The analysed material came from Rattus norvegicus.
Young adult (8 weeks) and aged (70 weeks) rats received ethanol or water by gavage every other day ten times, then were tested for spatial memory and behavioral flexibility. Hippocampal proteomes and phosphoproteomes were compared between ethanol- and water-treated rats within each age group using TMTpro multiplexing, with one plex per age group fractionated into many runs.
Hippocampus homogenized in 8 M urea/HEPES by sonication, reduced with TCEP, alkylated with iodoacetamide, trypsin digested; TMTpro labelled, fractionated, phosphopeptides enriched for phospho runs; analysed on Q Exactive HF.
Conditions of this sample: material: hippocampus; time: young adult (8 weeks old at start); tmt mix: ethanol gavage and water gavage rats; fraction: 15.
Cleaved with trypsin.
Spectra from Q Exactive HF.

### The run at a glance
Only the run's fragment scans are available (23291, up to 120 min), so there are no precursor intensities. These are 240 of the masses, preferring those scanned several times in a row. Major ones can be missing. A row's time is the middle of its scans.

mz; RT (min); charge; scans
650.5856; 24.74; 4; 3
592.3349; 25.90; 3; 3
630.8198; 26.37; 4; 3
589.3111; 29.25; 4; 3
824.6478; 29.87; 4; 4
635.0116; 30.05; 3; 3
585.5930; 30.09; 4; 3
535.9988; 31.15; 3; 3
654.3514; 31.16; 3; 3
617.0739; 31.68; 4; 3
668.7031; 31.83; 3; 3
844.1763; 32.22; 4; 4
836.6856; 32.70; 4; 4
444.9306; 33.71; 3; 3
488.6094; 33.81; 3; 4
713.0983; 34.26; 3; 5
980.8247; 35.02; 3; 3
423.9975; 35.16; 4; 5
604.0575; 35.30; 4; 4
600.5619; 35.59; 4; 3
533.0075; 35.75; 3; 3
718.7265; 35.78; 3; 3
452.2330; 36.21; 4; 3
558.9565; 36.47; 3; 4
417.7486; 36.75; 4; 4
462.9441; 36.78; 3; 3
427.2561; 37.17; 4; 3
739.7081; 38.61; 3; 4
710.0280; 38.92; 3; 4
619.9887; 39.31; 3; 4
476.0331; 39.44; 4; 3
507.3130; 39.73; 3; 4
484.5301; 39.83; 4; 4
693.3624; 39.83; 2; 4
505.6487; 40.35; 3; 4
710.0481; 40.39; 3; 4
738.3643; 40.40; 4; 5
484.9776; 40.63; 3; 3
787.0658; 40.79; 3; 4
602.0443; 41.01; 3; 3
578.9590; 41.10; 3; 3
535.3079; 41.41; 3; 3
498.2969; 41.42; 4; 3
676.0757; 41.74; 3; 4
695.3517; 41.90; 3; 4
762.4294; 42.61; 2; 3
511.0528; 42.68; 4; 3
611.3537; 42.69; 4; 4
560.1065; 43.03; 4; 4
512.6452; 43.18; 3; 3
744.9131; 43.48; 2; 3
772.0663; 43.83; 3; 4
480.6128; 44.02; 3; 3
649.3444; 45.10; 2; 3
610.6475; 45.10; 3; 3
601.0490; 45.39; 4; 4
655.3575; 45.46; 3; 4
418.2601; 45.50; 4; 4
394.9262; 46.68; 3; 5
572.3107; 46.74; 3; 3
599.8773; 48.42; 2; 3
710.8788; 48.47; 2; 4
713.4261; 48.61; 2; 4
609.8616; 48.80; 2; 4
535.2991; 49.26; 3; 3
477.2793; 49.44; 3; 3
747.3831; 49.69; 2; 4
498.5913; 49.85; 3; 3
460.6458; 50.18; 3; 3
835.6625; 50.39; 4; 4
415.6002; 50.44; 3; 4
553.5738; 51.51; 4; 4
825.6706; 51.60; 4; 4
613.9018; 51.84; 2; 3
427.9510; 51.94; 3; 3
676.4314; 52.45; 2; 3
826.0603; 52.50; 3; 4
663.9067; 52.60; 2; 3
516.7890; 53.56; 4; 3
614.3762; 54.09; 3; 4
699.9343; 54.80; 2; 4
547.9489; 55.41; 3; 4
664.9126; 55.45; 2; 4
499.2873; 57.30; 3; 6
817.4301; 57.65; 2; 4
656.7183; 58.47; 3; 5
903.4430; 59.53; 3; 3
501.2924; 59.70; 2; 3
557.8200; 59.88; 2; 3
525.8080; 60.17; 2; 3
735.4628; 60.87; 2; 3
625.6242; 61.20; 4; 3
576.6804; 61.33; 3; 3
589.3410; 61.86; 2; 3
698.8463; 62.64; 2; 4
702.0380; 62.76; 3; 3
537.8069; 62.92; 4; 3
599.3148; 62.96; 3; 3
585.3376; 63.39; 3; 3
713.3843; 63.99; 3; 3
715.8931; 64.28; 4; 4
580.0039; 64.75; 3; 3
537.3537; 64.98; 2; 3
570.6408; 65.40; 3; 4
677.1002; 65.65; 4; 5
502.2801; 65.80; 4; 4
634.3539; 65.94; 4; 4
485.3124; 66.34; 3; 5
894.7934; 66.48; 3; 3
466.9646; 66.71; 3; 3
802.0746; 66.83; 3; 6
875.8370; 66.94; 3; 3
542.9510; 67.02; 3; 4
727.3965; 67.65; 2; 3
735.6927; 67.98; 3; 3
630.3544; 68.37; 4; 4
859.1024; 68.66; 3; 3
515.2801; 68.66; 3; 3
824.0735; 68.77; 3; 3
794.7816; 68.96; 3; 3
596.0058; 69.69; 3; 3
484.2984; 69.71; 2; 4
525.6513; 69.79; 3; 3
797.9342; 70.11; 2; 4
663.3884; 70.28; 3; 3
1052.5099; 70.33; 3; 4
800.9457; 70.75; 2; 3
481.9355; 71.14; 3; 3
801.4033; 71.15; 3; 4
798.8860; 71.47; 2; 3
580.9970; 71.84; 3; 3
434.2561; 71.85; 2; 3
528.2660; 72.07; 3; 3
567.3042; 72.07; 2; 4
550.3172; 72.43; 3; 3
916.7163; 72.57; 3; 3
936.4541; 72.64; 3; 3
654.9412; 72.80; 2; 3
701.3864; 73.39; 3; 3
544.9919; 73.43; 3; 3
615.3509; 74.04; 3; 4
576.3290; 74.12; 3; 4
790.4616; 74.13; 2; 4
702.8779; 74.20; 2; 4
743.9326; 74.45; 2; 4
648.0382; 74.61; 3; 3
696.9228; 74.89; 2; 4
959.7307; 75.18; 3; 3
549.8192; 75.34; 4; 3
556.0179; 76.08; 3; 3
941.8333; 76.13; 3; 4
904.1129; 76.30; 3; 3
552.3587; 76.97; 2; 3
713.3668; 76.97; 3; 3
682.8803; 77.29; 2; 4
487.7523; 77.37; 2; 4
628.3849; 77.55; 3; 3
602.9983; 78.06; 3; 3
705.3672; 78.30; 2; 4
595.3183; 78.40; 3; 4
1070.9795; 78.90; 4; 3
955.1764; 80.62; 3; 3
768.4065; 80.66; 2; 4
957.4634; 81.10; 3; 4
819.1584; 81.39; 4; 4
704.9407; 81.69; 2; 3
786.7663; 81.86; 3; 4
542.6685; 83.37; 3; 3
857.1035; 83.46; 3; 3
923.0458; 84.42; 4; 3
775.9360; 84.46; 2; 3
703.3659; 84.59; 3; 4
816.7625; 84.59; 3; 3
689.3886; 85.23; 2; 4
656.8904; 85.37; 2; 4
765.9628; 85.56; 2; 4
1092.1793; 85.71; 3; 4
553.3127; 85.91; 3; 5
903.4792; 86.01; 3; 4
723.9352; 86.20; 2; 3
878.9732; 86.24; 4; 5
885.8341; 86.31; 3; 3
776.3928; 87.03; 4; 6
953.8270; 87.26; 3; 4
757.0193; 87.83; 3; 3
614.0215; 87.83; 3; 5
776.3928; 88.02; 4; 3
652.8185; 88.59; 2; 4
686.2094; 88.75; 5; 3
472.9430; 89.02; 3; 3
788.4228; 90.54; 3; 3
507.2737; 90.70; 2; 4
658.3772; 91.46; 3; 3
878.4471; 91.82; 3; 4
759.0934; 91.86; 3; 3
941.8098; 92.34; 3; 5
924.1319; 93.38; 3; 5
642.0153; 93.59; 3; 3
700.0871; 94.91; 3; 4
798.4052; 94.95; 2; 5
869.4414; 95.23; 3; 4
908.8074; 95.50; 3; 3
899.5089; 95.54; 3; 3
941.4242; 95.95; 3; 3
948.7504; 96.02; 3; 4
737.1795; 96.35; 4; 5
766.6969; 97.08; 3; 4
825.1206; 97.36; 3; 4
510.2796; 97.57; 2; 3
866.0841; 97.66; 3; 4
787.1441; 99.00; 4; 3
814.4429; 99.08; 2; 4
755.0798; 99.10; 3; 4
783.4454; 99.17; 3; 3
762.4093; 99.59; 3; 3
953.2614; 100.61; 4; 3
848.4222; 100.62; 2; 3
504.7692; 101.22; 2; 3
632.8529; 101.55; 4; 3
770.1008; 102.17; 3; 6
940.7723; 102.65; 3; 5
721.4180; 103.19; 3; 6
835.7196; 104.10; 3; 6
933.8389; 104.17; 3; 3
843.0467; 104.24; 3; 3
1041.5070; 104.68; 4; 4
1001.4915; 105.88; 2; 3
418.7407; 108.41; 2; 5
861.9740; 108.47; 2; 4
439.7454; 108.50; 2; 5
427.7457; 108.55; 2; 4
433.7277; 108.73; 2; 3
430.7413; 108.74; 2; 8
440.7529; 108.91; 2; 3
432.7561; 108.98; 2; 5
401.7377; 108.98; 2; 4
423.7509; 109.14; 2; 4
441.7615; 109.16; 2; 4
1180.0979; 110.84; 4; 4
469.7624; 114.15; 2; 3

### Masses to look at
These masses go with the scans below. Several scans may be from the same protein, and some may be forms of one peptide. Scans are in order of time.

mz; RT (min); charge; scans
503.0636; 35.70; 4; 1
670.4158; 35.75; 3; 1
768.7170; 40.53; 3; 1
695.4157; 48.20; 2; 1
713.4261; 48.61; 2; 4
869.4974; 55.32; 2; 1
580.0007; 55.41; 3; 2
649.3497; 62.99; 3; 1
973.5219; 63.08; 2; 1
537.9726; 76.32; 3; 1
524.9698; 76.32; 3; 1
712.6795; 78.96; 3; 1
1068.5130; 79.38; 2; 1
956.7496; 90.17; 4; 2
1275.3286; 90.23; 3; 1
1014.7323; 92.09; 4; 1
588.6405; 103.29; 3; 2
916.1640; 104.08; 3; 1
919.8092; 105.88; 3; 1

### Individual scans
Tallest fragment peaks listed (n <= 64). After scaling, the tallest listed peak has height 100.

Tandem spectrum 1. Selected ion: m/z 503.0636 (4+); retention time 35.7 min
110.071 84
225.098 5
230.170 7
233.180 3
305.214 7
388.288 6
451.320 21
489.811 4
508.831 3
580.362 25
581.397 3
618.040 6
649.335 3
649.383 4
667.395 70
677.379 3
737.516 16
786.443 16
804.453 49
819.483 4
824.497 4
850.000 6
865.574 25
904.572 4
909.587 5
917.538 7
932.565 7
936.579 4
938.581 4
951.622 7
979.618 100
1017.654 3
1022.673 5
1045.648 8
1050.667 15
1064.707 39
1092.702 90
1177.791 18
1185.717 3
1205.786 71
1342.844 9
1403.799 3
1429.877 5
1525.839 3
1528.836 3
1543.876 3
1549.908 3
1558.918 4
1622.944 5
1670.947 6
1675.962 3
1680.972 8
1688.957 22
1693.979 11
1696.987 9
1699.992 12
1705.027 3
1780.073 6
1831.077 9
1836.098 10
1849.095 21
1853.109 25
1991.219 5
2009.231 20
Peaks accounted for:
- 451.320: y1
- 580.362: y2
- 667.395: y3
- 804.453: y4
- 917.538: y5
- 737.516: b1
- 865.574: b2
- 979.618: b3
- 1092.702: b4
- 1205.786: b5
- 1342.844: b6
- 1429.877: b7
- 1558.918: b8
- 649.383: y3-H2O
- 786.443: y4-H2O
- 951.622: a3
- 1064.707: a4
- 1177.791: a5
- 2009.231: precursor
- 225.098: HS internal
- 110.071: Imm-H
- 305.214: tag ion
Proposed sequence: [TMTpro]-K[TMTpro]QNLLHSEK[TMTpro]
Probability: 0.99
Close rivals: n/a

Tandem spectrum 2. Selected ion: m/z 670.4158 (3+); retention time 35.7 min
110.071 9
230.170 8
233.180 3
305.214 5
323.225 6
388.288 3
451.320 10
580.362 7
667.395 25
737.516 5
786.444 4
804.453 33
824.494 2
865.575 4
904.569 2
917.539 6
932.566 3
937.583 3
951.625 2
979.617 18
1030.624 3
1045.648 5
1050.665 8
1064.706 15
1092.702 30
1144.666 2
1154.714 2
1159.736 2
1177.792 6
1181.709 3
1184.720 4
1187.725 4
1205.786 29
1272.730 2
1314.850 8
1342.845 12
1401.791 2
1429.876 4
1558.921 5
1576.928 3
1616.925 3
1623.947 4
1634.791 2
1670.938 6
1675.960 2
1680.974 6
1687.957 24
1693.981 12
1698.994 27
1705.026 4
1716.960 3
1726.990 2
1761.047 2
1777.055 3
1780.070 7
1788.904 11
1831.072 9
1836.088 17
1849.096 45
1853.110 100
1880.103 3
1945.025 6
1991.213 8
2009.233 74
Same neutral mass as scan 1, in a different charge state and at about the same time. Recurring here: that scan's b6, b7, b8, y1, y2, y3, y4 and y5.
Peaks accounted for:
- 451.320: y1
- 580.362: y2
- 667.395: y3
- 804.453: y4
- 917.539: y5
- 1030.624: y6
- 1144.666: y7
- 1272.730: y8
- 737.516: b1
- 865.575: b2
- 979.617: b3
- 1092.702: b4
- 1205.786: b5
- 1342.845: b6
- 1429.876: b7
- 1558.921: b8
- 786.444: y4-H2O
- 951.625: a3
- 1064.706: a4
- 1177.792: a5
- 1314.850: a6
- 2009.233: precursor
- 110.071: Imm-H
- 305.214: tag ion
Proposed sequence: [TMTpro]-K[TMTpro]QNLLHSEK[TMTpro]
Probability: 0.99
Close rivals: n/a

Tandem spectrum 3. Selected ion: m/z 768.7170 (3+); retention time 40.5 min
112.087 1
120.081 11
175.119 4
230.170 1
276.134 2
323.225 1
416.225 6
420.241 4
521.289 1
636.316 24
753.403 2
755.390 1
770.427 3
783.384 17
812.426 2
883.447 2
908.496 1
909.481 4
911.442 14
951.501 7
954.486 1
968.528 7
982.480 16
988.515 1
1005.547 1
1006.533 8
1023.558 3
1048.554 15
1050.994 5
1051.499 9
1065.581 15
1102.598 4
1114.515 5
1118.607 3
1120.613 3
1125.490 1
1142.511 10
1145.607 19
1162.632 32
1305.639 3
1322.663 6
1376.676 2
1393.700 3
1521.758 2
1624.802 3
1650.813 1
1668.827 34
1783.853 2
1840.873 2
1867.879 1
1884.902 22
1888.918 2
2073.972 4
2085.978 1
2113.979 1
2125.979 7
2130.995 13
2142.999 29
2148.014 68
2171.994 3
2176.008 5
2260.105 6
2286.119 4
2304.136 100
Peaks accounted for:
- 175.119: y1
- 416.225: y4
- 770.427: y7
- 968.528: y9
- 1065.581: y10
- 1162.632: y11
- 1322.663: y12
- 1393.700: y13
- 1521.758: y14
- 1668.827: y15
- 1783.853: y16
- 1884.902: y17
- 420.241: b1
- 521.289: b2
- 636.316: b3
- 783.384: b4
- 911.442: b5
- 982.480: b6
- 1142.511: b7
- 1888.918: b14
- 753.403: y7-NH3
- 951.501: y9-NH3
- 1048.554: y10-NH3
- 1145.607: y11-NH3
- 1305.639: y12-NH3
- 1376.676: y13-NH3
- 1650.813: y15-H2O
- 1867.879: y17-NH3
- 1125.490: b7-NH3
- 755.390: a4
- 883.447: a5
- 954.486: a6
- 1114.515: a7
- 2304.136: precursor
- 276.134: FQ internal
- 112.087: Imm-R-NH3
- 120.081: Imm-F
Proposed sequence: [TMTpro]-DTDFQAC[Carbamidomethyl]PPPTPTRPGSR
Probability: 0.99
Close rivals: n/a

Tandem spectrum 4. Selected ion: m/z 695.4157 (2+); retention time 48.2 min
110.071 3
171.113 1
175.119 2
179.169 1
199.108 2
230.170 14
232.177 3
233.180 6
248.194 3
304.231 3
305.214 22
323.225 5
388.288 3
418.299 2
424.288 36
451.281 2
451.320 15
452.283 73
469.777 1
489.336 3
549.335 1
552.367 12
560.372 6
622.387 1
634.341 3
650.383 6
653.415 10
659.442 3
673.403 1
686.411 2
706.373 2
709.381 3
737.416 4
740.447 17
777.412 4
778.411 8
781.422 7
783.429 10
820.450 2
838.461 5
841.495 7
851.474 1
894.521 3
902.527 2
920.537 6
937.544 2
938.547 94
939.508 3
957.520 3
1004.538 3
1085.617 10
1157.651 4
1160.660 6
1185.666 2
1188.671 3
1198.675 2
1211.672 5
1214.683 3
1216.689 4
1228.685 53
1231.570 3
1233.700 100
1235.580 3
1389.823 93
Peaks accounted for:
- 451.320: y1
- 552.367: y2
- 653.415: y3
- 740.447: y4
- 841.495: y5
- 938.547: y6
- 469.777: y6²⁺
- 452.283: b1
- 549.335: b2
- 650.383: b3
- 737.416: b4
- 838.461: b5
- 939.508: b6
- 920.537: y6-H2O
- 820.450: b5-H2O
- 424.288: a1
- 622.387: a3
- 686.411: precursor-H2O²⁺
- 1389.823: precursor
- 171.113: PT-CO internal
- 199.108: PT internal
- 305.214: tag ion
Proposed sequence: [TMTpro]-FPTSTTK[TMTpro]
Probability: 0.99
Close rivals: n/a

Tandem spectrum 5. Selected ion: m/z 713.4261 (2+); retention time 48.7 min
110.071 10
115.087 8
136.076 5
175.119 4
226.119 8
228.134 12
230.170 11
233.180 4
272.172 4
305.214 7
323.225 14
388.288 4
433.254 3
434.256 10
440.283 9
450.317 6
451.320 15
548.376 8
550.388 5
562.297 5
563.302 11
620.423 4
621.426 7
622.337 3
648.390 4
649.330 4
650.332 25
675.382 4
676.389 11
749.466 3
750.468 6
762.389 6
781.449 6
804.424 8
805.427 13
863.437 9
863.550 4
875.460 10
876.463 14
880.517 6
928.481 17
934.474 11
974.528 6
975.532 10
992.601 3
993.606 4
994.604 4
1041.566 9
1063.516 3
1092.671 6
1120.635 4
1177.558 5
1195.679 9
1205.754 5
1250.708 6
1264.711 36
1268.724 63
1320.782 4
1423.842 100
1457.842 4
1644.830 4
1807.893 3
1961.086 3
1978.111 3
Peaks accounted for:
- 451.320: y1
- 550.388: y2
- 621.426: y3
- 750.468: y4
- 863.550: y5
- 992.601: y6
- 434.256: b1
- 563.302: b2
- 676.389: b3
- 805.427: b4
- 876.463: b5
- 975.532: b6
- 648.390: a3
- 305.214: tag ion
- 993.606: y6+i
- 994.604: y6+2i
Proposed sequence: [TMTpro]-EEIEAVK[TMTpro]
Probability: 0.60
Close rivals: [TMTpro]-EELEAVK[TMTpro] (0.40)

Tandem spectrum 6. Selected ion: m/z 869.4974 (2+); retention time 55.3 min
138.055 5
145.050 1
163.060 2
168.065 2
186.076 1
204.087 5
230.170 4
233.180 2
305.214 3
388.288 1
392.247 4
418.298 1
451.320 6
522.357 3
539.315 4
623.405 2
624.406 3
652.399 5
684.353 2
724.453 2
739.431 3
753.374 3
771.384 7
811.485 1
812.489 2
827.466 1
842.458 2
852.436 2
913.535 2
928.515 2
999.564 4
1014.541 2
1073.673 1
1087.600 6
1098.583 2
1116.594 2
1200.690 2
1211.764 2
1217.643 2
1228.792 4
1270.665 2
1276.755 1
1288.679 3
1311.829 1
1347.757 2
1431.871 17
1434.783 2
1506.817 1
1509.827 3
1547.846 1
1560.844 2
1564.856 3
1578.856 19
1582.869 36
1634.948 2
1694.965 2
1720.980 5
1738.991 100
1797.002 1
Peaks accounted for:
- 451.320: y1
- 522.357: y2
- 623.405: y3
- 724.453: y4
- 811.485: y5
- 999.564: y7
- 392.247: b1
- 539.315: b2
- 652.399: b3
- 739.431: b4
- 1014.541: b7
- 624.406: a3
- 305.214: tag ion
Proposed sequence: [TMTpro]-SFLSSTSTTAK[TMTpro]
Probability: 0.90
Close rivals: n/a

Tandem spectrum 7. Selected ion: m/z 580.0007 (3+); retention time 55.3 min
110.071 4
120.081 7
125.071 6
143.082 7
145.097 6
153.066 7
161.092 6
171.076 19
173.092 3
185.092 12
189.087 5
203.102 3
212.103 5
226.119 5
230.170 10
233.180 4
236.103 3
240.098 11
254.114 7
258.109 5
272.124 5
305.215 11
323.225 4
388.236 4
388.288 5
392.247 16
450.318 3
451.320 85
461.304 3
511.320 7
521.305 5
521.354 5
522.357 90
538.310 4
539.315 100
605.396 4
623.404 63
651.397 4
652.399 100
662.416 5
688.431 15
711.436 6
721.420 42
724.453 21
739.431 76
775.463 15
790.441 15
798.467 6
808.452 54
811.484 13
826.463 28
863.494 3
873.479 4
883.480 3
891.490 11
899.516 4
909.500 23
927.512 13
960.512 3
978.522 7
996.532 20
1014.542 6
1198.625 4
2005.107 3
Same neutral mass as scan 6, at another charge and at about the same time. The peaks in common include scan 6's b3, b4, b7, y1, y2, y3, y4 and y5.
Peaks accounted for:
- 451.320: y1
- 522.357: y2
- 623.404: y3
- 724.453: y4
- 811.484: y5
- 392.247: b1
- 539.315: b2
- 652.399: b3
- 739.431: b4
- 826.463: b5
- 927.512: b6
- 1014.542: b7
- 605.396: y3-H2O
- 521.305: b2-H2O
- 721.420: b4-H2O
- 808.452: b5-H2O
- 909.500: b6-H2O
- 996.532: b7-H2O
- 1198.625: b9-H2O
- 511.320: a2
- 711.436: a4
- 798.467: a5
- 899.516: a6
- 145.097: TA-CO internal
- 161.092: ST-CO internal
- 171.076: ST-H2O internal
- 173.092: TA internal
- 185.092: TT-H2O internal
- 189.087: ST internal
- 203.102: TT internal
- 120.081: Imm-F
- 305.215: tag ion
Proposed sequence: [TMTpro]-SFLSSTSTTAK[TMTpro]
Probability: 0.99
Close rivals: n/a

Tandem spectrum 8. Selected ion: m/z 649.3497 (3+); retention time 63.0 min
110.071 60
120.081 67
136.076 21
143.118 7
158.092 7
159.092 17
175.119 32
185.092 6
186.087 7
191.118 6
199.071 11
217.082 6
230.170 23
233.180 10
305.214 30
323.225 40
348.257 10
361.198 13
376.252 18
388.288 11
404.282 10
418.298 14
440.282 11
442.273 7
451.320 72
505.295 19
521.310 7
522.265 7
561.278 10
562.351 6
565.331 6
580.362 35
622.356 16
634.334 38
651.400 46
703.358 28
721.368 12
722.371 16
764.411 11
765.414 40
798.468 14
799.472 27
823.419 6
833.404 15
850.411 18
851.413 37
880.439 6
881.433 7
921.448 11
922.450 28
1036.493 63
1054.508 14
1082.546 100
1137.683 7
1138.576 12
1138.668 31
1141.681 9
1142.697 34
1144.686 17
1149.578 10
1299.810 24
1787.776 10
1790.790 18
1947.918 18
Peaks accounted for:
- 451.320: y1
- 580.362: y2
- 651.400: y3
- 798.468: y4
- 376.252: b1
- 505.295: b2
- 634.334: b3
- 721.368: b4
- 850.411: b5
- 921.448: b6
- 562.351: y2-H2O
- 703.358: b4-H2O
- 348.257: a1
- 120.081: Imm-F
- 305.214: tag ion
Proposed sequence: [TMTpro]-AEESEANIFAEK[TMTpro]
Probability: 0.99
Close rivals: n/a

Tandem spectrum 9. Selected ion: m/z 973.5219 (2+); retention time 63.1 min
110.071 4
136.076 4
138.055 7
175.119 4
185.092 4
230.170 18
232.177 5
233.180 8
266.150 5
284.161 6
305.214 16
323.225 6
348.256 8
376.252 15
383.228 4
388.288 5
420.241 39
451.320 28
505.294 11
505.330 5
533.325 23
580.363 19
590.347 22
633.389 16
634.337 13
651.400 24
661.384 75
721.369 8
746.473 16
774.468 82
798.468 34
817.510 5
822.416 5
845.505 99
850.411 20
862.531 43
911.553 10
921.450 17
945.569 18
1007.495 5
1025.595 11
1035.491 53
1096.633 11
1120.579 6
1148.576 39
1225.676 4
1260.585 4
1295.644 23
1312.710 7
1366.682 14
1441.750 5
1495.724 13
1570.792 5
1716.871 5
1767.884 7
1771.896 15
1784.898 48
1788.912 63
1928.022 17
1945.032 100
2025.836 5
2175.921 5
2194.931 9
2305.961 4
The same neutral mass as scan 8, at another charge and at about the same time. The peaks in common include that scan's b3, b4, b5, b6, y1, y2, y3 and y4.
Peaks accounted for:
- 451.320: y1
- 580.363: y2
- 651.400: y3
- 798.468: y4
- 911.553: y5
- 1025.595: y6
- 1096.633: y7
- 1225.676: y8
- 1312.710: y9
- 1441.750: y10
- 1570.792: y11
- 376.252: b1
- 505.294: b2
- 634.337: b3
- 721.369: b4
- 850.411: b5
- 921.450: b6
- 1035.491: b7
- 1148.576: b8
- 1295.644: b9
- 1366.682: b10
- 1495.724: b11
- 633.389: y3-H2O
- 348.256: a1
- 822.416: a5
- 1007.495: a7
- 1120.579: a8
- 305.214: tag ion
Proposed sequence: [TMTpro]-AEESEANIFAEK[TMTpro]
Probability: 0.99
Close rivals: n/a

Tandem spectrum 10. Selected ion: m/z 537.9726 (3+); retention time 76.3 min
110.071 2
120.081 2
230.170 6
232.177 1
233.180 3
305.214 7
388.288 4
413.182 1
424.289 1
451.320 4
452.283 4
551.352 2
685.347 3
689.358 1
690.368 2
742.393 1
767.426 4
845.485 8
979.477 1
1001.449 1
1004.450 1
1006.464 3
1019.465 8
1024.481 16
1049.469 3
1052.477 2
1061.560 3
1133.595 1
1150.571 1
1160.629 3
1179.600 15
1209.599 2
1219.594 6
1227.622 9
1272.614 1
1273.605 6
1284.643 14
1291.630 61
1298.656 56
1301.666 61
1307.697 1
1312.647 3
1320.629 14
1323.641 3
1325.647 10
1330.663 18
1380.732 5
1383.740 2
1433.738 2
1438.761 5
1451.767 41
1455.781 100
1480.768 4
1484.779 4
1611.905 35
Peaks accounted for: no assignments
Proposed sequence: no confident match

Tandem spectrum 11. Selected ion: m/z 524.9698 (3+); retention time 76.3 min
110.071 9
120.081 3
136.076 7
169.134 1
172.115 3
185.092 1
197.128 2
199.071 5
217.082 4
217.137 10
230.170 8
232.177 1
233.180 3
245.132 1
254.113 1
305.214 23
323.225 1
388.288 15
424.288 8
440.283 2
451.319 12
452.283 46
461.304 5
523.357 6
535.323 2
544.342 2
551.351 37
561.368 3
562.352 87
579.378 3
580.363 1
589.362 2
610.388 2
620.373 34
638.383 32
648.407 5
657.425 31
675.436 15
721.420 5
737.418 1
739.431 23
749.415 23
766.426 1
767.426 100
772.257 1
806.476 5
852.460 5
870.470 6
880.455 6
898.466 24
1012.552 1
Peaks accounted for:
- 451.319: y1
- 562.352: y2
- 675.436: y3
- 806.476: y4
- 452.283: b1
- 551.351: b2
- 638.383: b3
- 767.426: b4
- 898.466: b5
- 544.342: y2-H2O
- 657.425: y3-H2O
- 620.373: b3-H2O
- 749.415: b4-H2O
- 880.455: b5-H2O
- 424.288: a1
- 523.357: a2
- 610.388: a3
- 739.431: a4
- 870.470: a5
- 199.071: SE-H2O internal
- 217.082: SE internal
- 217.137: ML-CO internal
- 245.132: ML internal
- 120.081: Imm-F
- 305.214: tag ion
Proposed sequence: [TMTpro]-FVSEMLQ[Ammonia-loss]K[TMTpro]
Probability: 0.70
Close rivals: n/a

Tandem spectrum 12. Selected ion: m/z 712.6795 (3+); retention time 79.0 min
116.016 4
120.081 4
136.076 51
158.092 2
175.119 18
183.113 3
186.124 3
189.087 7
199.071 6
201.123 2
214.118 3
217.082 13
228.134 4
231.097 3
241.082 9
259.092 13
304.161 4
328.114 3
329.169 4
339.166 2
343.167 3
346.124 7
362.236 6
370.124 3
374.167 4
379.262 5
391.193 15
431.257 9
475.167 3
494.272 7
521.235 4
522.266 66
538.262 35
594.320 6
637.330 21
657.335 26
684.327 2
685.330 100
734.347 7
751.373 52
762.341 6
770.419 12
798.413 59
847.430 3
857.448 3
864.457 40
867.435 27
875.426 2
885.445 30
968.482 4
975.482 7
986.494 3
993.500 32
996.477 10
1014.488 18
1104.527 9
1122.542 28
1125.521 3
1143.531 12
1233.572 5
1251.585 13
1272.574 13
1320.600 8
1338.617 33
Peaks accounted for:
- 175.119: y1
- 304.161: y2
- 391.193: y3
- 538.262: y4
- 637.330: y5
- 751.373: y6
- 864.457: y7
- 993.500: y8
- 1122.542: y9
- 1251.585: y10
- 1338.617: y11
- 362.236: b1
- 522.266: b2
- 685.330: b3
- 798.413: b4
- 885.445: b5
- 1014.488: b6
- 1143.531: b7
- 1272.574: b8
- 158.092: y1-NH3
- 374.167: y3-NH3
- 521.235: y4-NH3
- 734.347: y6-NH3
- 847.430: y7-NH3
- 975.482: y8-H2O
- 1104.527: y9-H2O
- 1233.572: y10-H2O
- 1320.600: y11-H2O
- 867.435: b5-H2O
- 996.477: b6-H2O
- 1125.521: b7-H2O
- 494.272: a2
- 657.335: a3
- 770.419: a4
- 857.448: a5
- 986.494: a6
- 183.113: LS-H2O internal
- 186.124: NV-CO internal
- 189.087: SE-CO internal
- 199.071: SE-H2O internal
- 201.123: LS internal
- 214.118: NV internal
- 217.082: SE internal
- 228.134: LN internal
- 231.097: EE-CO internal
- 241.082: EE-H2O internal
- 259.092: EE internal
- 328.114: SEE-H2O internal
- 346.124: SEE internal
- 475.167: SEEE internal
- 120.081: Imm-F
- 136.076: Imm-Y
Proposed sequence: [TMTpro]-GC[Carbamidomethyl]YLSEEELNVFSER
Probability: 0.99
Close rivals: n/a

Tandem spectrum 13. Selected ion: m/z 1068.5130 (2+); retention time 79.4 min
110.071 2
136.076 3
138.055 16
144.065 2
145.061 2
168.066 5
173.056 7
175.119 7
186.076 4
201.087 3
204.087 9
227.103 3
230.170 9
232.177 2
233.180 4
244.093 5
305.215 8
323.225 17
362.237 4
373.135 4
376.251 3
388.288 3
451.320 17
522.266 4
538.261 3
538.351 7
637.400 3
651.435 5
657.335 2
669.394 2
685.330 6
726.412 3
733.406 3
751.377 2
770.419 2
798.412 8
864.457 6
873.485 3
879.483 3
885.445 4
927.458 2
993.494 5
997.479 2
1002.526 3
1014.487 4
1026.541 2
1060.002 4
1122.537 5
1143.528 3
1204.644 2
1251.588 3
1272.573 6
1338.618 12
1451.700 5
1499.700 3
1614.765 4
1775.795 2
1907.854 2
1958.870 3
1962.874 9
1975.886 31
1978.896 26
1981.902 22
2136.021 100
The same neutral mass as scan 12, at another charge and at about the same time. Shared peaks include scan 12's y1, y4, y6, y7, y8, y9, y10 and y11.
Peaks accounted for:
- 175.119: y1
- 538.261: y4
- 751.377: y6
- 864.457: y7
- 993.494: y8
- 1122.537: y9
- 1251.588: y10
- 1338.618: y11
- 1451.700: y12
- 1614.765: y13
- 362.237: b1
- 522.266: b2
- 685.330: b3
- 798.412: b4
- 885.445: b5
- 1014.487: b6
- 1143.528: b7
- 1272.573: b8
- 1499.700: b10
- 657.335: a3
- 770.419: a4
- 1060.002: precursor-NH3²⁺
- 2136.021: precursor
- 136.076: Imm-Y
- 305.215: tag ion
Proposed sequence: [TMTpro]-GC[Carbamidomethyl]YLSEEELNVFSER
Probability: 0.99
Close rivals: n/a

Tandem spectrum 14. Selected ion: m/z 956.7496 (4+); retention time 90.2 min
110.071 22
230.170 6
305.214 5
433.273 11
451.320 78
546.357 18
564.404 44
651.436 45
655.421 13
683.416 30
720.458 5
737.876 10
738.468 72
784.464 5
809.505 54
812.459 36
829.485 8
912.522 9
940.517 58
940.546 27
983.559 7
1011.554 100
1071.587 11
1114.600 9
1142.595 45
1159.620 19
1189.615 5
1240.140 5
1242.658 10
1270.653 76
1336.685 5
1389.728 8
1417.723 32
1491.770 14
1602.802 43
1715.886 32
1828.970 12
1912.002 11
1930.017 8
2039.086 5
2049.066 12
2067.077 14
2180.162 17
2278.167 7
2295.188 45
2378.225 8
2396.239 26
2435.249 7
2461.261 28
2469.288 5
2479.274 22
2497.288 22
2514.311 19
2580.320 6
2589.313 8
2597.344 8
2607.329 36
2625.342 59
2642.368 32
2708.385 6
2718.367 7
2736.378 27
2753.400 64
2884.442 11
Peaks accounted for:
- 451.320: y1
- 564.404: y2
- 651.436: y3
- 738.468: y4
- 809.505: y5
- 940.546: y6
- 1071.587: y7
- 433.273: b1
- 546.357: b2
- 683.416: b3
- 812.459: b4
- 940.517: b5
- 1011.554: b6
- 1142.595: b7
- 1270.653: b8
- 1417.723: b9
- 737.876: b10²⁺
- 1602.802: b11
- 1715.886: b12
- 1828.970: b13
- 1930.017: b14
- 2067.077: b15
- 2180.162: b16
- 2295.188: b17
- 2396.239: b18
- 2497.288: b19
- 2625.342: b20
- 2753.400: b21
- 2884.442: b22
- 720.458: y4-H2O
- 1912.002: b14-H2O
- 2049.066: b15-H2O
- 2278.167: b17-NH3
- 2378.225: b18-H2O
- 1189.615: b18-H2O²⁺
- 2479.274: b19-H2O
- 1240.140: b19-H2O²⁺
- 2607.329: b20-H2O
- 2736.378: b21-NH3
- 655.421: a3
- 784.464: a4
- 912.522: a5
- 983.559: a6
- 1114.600: a7
- 1242.658: a8
- 1389.728: a9
- 2039.086: a15
- 2469.288: a19
- 2597.344: a20
- 110.071: Imm-H
- 305.214: tag ion
Proposed sequence: [TMTpro]-QLHEQAMQFGQLLTHLDTTQQMMASSLK[TMTpro]
Probability: 0.99
Close rivals: n/a

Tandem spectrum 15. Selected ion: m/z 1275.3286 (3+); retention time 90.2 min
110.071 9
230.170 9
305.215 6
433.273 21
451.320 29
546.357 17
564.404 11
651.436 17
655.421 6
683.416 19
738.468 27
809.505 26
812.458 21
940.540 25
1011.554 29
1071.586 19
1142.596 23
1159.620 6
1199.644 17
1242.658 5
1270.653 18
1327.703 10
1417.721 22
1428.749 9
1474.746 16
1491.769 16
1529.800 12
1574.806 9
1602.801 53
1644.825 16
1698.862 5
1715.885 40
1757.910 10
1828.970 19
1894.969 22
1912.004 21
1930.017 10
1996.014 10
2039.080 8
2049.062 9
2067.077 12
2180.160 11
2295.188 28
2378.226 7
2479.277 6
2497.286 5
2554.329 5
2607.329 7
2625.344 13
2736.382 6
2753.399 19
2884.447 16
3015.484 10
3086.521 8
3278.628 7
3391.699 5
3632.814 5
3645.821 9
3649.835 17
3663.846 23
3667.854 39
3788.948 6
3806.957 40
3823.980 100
Same neutral mass as scan 14, at another charge and at about the same time. Recurring here: scan 14's b22, y1, y2, y3, y4, y5, y6 and y7.
Peaks accounted for:
- 451.320: y1
- 564.404: y2
- 651.436: y3
- 738.468: y4
- 809.505: y5
- 940.540: y6
- 1071.586: y7
- 1199.644: y8
- 1327.703: y9
- 1428.749: y10
- 1529.800: y11
- 1644.825: y12
- 1757.910: y13
- 1894.969: y14
- 1996.014: y15
- 2554.329: y20
- 3278.628: y26
- 3391.699: y27
- 433.273: b1
- 546.357: b2
- 683.416: b3
- 812.458: b4
- 1011.554: b6
- 1142.596: b7
- 1270.653: b8
- 1417.721: b9
- 1474.746: b10
- 1602.801: b11
- 1715.885: b12
- 1828.970: b13
- 1930.017: b14
- 2067.077: b15
- 2180.160: b16
- 2295.188: b17
- 2497.286: b19
- 2625.344: b20
- 2753.399: b21
- 2884.447: b22
- 3015.484: b23
- 3086.521: b24
- 1698.862: b12-NH3
- 1912.004: b14-H2O
- 2049.062: b15-H2O
- 2378.226: b18-H2O
- 2479.277: b19-H2O
- 2607.329: b20-H2O
- 2736.382: b21-NH3
- 655.421: a3
- 1242.658: a8
- 1574.806: a11
- 2039.080: a15
- 3823.980: precursor
- 110.071: Imm-H
- 305.215: tag ion
Proposed sequence: [TMTpro]-QLHEQAMQFGQLLTHLDTTQQMMASSLK[TMTpro]
Probability: 0.99
Close rivals: n/a

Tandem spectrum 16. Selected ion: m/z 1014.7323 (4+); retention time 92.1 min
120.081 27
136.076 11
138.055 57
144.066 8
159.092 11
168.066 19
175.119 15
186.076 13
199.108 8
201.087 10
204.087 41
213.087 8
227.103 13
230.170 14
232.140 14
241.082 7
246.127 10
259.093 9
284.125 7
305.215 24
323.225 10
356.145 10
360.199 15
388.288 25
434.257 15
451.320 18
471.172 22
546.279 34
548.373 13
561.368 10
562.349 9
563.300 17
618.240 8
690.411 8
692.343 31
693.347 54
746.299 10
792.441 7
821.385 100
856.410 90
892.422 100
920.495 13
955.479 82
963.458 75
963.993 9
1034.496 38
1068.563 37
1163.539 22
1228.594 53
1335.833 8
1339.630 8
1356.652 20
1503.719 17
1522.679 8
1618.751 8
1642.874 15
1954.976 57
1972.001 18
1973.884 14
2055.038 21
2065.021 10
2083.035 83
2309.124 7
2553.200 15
Peaks accounted for:
- 175.119: y1
- 232.140: y2
- 360.199: y3
- 546.279: y4
- 693.347: y5
- 856.410: y6
- 955.479: y7
- 1068.563: y8
- 1228.594: y9
- 1356.652: y10
- 1503.719: y11
- 1618.751: y12
- 1973.884: y15
- 434.257: b1
- 563.300: b2
- 692.343: b3
- 821.385: b4
- 892.422: b5
- 963.458: b6
- 1034.496: b7
- 1163.539: b8
- 1522.679: b11
- 1954.976: b12
- 2083.035: b13
- 2309.124: b15
- 2553.200: b17
- 1339.630: y10-NH3
- 2065.021: b13-H2O
- 2055.038: a13
- 199.108: PE-CO internal
- 201.087: EA internal
- 227.103: PE internal
- 241.082: EE-H2O internal
- 259.093: EE internal
- 356.145: PEE internal
- 471.172: PEED internal
- 561.368: K[TMTpro]Q internal
- 562.349: EK[TMTpro] internal
- 618.240: PEEDF internal
- 690.411: EK[TMTpro]Q internal
- 746.299: PEEDFQ internal
- 792.441: TEEK[TMTpro] internal
- 120.081: Imm-F
- 136.076: Imm-Y
- 159.092: Imm-W
- 305.215: tag ion
Proposed sequence: [TMTpro]-EEEEAAAETEEK[TMTpro]QPEEDFQC[Carbamidomethyl]IVYFWQGR
Probability: 0.99
Close rivals: n/a

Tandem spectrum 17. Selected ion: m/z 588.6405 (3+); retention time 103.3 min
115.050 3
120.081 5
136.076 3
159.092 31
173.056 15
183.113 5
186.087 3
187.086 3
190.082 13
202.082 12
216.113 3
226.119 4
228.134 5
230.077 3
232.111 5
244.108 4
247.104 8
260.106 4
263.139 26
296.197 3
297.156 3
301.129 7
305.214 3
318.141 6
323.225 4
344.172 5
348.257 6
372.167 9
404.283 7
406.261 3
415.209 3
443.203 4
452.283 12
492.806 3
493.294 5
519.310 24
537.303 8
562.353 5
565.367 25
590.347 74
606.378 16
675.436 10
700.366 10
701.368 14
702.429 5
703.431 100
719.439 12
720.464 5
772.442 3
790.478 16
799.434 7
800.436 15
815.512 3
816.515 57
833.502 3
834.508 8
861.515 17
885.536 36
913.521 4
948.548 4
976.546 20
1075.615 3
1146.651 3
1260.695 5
Peaks accounted for:
- 190.082: y2
- 247.104: y3
- 318.141: y4
- 404.283: b1
- 519.310: b2
- 590.347: b3
- 703.431: b4
- 816.515: b5
- 976.546: b6
- 1075.615: b7
- 1146.651: b8
- 1260.695: b10
- 115.050: y1-H2O
- 173.056: y2-NH3
- 230.077: y3-NH3
- 562.353: a3
- 675.436: a4
- 948.548: a6
- 186.087: AGG internal
- 216.113: GW-CO internal
- 228.134: VAG internal
- 232.111: C[Carbamidomethyl]V-CO internal
- 244.108: GW internal
- 260.106: C[Carbamidomethyl]V internal
- 301.129: GGW internal
- 372.167: AGGW internal
- 159.092: Imm-W
- 305.214: tag ion
Proposed sequence: [TMTpro]-VDAILC[Carbamidomethyl]VAGGWAGGN
Probability: 0.99
Close rivals: n/a

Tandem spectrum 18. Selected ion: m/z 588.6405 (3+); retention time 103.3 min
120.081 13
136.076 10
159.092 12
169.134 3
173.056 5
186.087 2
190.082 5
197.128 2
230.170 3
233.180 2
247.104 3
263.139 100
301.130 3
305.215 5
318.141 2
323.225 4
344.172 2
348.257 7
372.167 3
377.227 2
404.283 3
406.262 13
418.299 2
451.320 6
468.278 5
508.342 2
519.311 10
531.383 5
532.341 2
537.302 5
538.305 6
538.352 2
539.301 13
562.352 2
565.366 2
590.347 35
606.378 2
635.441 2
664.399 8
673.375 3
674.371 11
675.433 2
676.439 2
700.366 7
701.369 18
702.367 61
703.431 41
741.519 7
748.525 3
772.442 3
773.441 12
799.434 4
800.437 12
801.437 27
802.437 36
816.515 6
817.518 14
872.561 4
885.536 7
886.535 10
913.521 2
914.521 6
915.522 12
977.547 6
Same precursor as scan 17 and at about the same time. The peaks in common include scan 17's b1, b2, b3, b4, b5, y2, y3 and y4.
Peaks accounted for:
- 190.082: y2
- 247.104: y3
- 318.141: y4
- 404.283: b1
- 519.311: b2
- 590.347: b3
- 703.431: b4
- 816.515: b5
- 173.056: y2-NH3
- 562.352: a3
- 675.433: a4
- 159.092: Imm-W
- 305.215: tag ion
Proposed sequence: [TMTpro]-VDAILC[Carbamidomethyl]VAGGWAGGN
Probability: 0.99
Close rivals: n/a

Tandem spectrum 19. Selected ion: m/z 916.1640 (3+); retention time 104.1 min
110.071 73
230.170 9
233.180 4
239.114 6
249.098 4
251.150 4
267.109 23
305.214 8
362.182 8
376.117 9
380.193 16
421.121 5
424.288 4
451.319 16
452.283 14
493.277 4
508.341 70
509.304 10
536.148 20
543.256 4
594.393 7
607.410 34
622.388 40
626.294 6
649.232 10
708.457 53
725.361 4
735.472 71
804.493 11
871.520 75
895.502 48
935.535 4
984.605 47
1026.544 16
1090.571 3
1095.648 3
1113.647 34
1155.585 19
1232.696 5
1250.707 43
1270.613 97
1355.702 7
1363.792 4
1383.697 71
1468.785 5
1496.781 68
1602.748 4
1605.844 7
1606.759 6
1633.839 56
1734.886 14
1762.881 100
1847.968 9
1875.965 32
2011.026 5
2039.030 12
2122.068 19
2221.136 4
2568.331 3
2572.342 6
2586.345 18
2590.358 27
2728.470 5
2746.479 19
Peaks accounted for:
- 451.319: y1
- 508.341: y2
- 607.410: y3
- 708.457: y4
- 871.520: y5
- 984.605: y6
- 1113.647: y7
- 1250.707: y8
- 1363.792: y9
- 452.283: b1
- 509.304: b2
- 622.388: b3
- 735.472: b4
- 895.502: b5
- 1026.544: b6
- 1155.585: b7
- 1270.613: b8
- 1383.697: b9
- 1496.781: b10
- 1633.839: b11
- 1762.881: b12
- 1875.965: b13
- 2039.030: b14
- 1232.696: y8-H2O
- 2122.068: b15-H2O
- 2221.136: b16-H2O
- 424.288: a1
- 594.393: a3
- 1355.702: a9
- 1468.785: a10
- 1605.844: a11
- 1734.886: a12
- 1847.968: a13
- 2011.026: a14
- 2746.479: precursor
- 239.114: HE-CO internal
- 249.098: HE-H2O internal
- 251.150: IH internal
- 267.109: HE internal
- 362.182: IHE-H2O internal
- 376.117: MED internal
- 380.193: IHE internal
- 421.121: C[Carbamidomethyl]ME internal
- 493.277: LIHE internal
- 536.148: C[Carbamidomethyl]MED internal
- 543.256: HEIY internal
- 110.071: Imm-H
- 305.214: tag ion
Proposed sequence: [TMTpro]-FGIIC[Carbamidomethyl]MEDLIHEIYTVGK[TMTpro]
Probability: 0.99
Close rivals: n/a

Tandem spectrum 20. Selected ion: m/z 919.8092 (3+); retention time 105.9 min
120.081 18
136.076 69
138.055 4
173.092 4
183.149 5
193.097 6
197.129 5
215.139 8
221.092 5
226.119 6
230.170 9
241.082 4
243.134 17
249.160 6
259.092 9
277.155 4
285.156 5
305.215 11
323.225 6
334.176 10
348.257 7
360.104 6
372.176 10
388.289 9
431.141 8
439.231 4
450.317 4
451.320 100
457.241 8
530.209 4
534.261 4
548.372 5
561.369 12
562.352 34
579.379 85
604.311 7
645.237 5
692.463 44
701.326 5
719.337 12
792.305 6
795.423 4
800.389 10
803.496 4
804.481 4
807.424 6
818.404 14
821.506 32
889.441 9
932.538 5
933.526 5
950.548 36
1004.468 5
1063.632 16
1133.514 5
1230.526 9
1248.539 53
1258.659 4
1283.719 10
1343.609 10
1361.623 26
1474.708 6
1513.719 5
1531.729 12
Peaks accounted for:
- 451.320: y1
- 579.379: y2
- 692.463: y3
- 821.506: y4
- 950.548: y5
- 1063.632: y6
- 1283.719: y8
- 285.156: b3
- 457.241: b5
- 604.311: b6
- 719.337: b7
- 818.404: b8
- 889.441: b9
- 1004.468: b10
- 1133.514: b11
- 1248.539: b12
- 1361.623: b13
- 1474.708: b14
- 1531.729: b15
- 561.369: y2-H2O
- 562.352: y2-NH3
- 803.496: y4-H2O
- 804.481: y4-NH3
- 932.538: y5-H2O
- 933.526: y5-NH3
- 439.231: b5-H2O
- 701.326: b7-H2O
- 800.389: b8-H2O
- 1230.526: b12-H2O
- 1343.609: b13-H2O
- 1513.719: b15-H2O
- 173.092: TA internal
- 193.097: GY-CO internal
- 215.139: LE-CO internal
- 221.092: GY internal
- 241.082: EE-H2O internal
- 243.134: LE internal
- 249.160: YL-CO internal
- 259.092: EE internal
- 277.155: YL internal
- 334.176: LGY internal
- 360.104: DED internal
- 372.176: LEE internal
- 431.141: ADED internal
- 120.081: Imm-F
- 136.076: Imm-Y
- 305.215: tag ion
Proposed sequence: VGQTAFDVADEDILGYLEELQK[TMTpro]
Probability: 0.99
Close rivals: n/a

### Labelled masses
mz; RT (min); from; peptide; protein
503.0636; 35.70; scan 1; [TMTpro]-K[TMTpro]QNLLHSEK[TMTpro]; Ppp1r12a
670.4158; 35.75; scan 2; [TMTpro]-K[TMTpro]QNLLHSEK[TMTpro]; Ppp1r12a
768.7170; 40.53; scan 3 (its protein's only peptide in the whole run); [TMTpro]-DTDFQAC[Carbamidomethyl]PPPTPTRPGSR; Rtn4rl2 (rests on one peptide)
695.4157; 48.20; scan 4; [TMTpro]-FPTSTTK[TMTpro]; Ppp1r12a
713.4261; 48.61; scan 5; [TMTpro]-EEIEAVK[TMTpro] (I or L uncertain); Gda
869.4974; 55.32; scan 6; [TMTpro]-SFLSSTSTTAK[TMTpro]; Ppp1r12a
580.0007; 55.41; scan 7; [TMTpro]-SFLSSTSTTAK[TMTpro]; Ppp1r12a
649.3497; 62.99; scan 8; [TMTpro]-AEESEANIFAEK[TMTpro]; Zfp638
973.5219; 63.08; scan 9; [TMTpro]-AEESEANIFAEK[TMTpro]; Zfp638
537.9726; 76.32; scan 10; unassigned; -
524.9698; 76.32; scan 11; [TMTpro]-FVSEMLQ[Ammonia-loss]K[TMTpro] (uncertain); Gda, if the peptide is right
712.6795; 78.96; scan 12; [TMTpro]-GC[Carbamidomethyl]YLSEEELNVFSER; Gda
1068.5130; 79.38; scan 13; [TMTpro]-GC[Carbamidomethyl]YLSEEELNVFSER; Gda
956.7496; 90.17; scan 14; [TMTpro]-QLHEQAMQFGQLLTHLDTTQQMMASSLK[TMTpro]; Dctn2
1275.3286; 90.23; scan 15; [TMTpro]-QLHEQAMQFGQLLTHLDTTQQMMASSLK[TMTpro]; Dctn2
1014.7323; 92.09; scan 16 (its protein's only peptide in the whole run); [TMTpro]-EEEEAAAETEEK[TMTpro]QPEEDFQC[Carbamidomethyl]IVYFWQGR; Flii (rests on one peptide)
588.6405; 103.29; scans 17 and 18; [TMTpro]-VDAILC[Carbamidomethyl]VAGGWAGGN; Qdpr
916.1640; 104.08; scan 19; [TMTpro]-FGIIC[Carbamidomethyl]MEDLIHEIYTVGK[TMTpro]; Rpl7
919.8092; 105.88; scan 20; VGQTAFDVADEDILGYLEELQK[TMTpro]; Ppp1r12a

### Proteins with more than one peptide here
- Scans 1, 2, 4, 6, 7 and 20: 4 peptides of Protein phosphatase 1 regulatory subunit 12A (Ppp1r12a, Q10728). These scans cover residues 264-294, 414-420 and 585-595 of its 1032 residues.
- Scans 5, 12 and 13: 2 peptides of Guanine deaminase (Gda, Q9WTT6). These scans cover residues 246-252 and 280-294 of its 454 residues. Scan 11 may belong here too.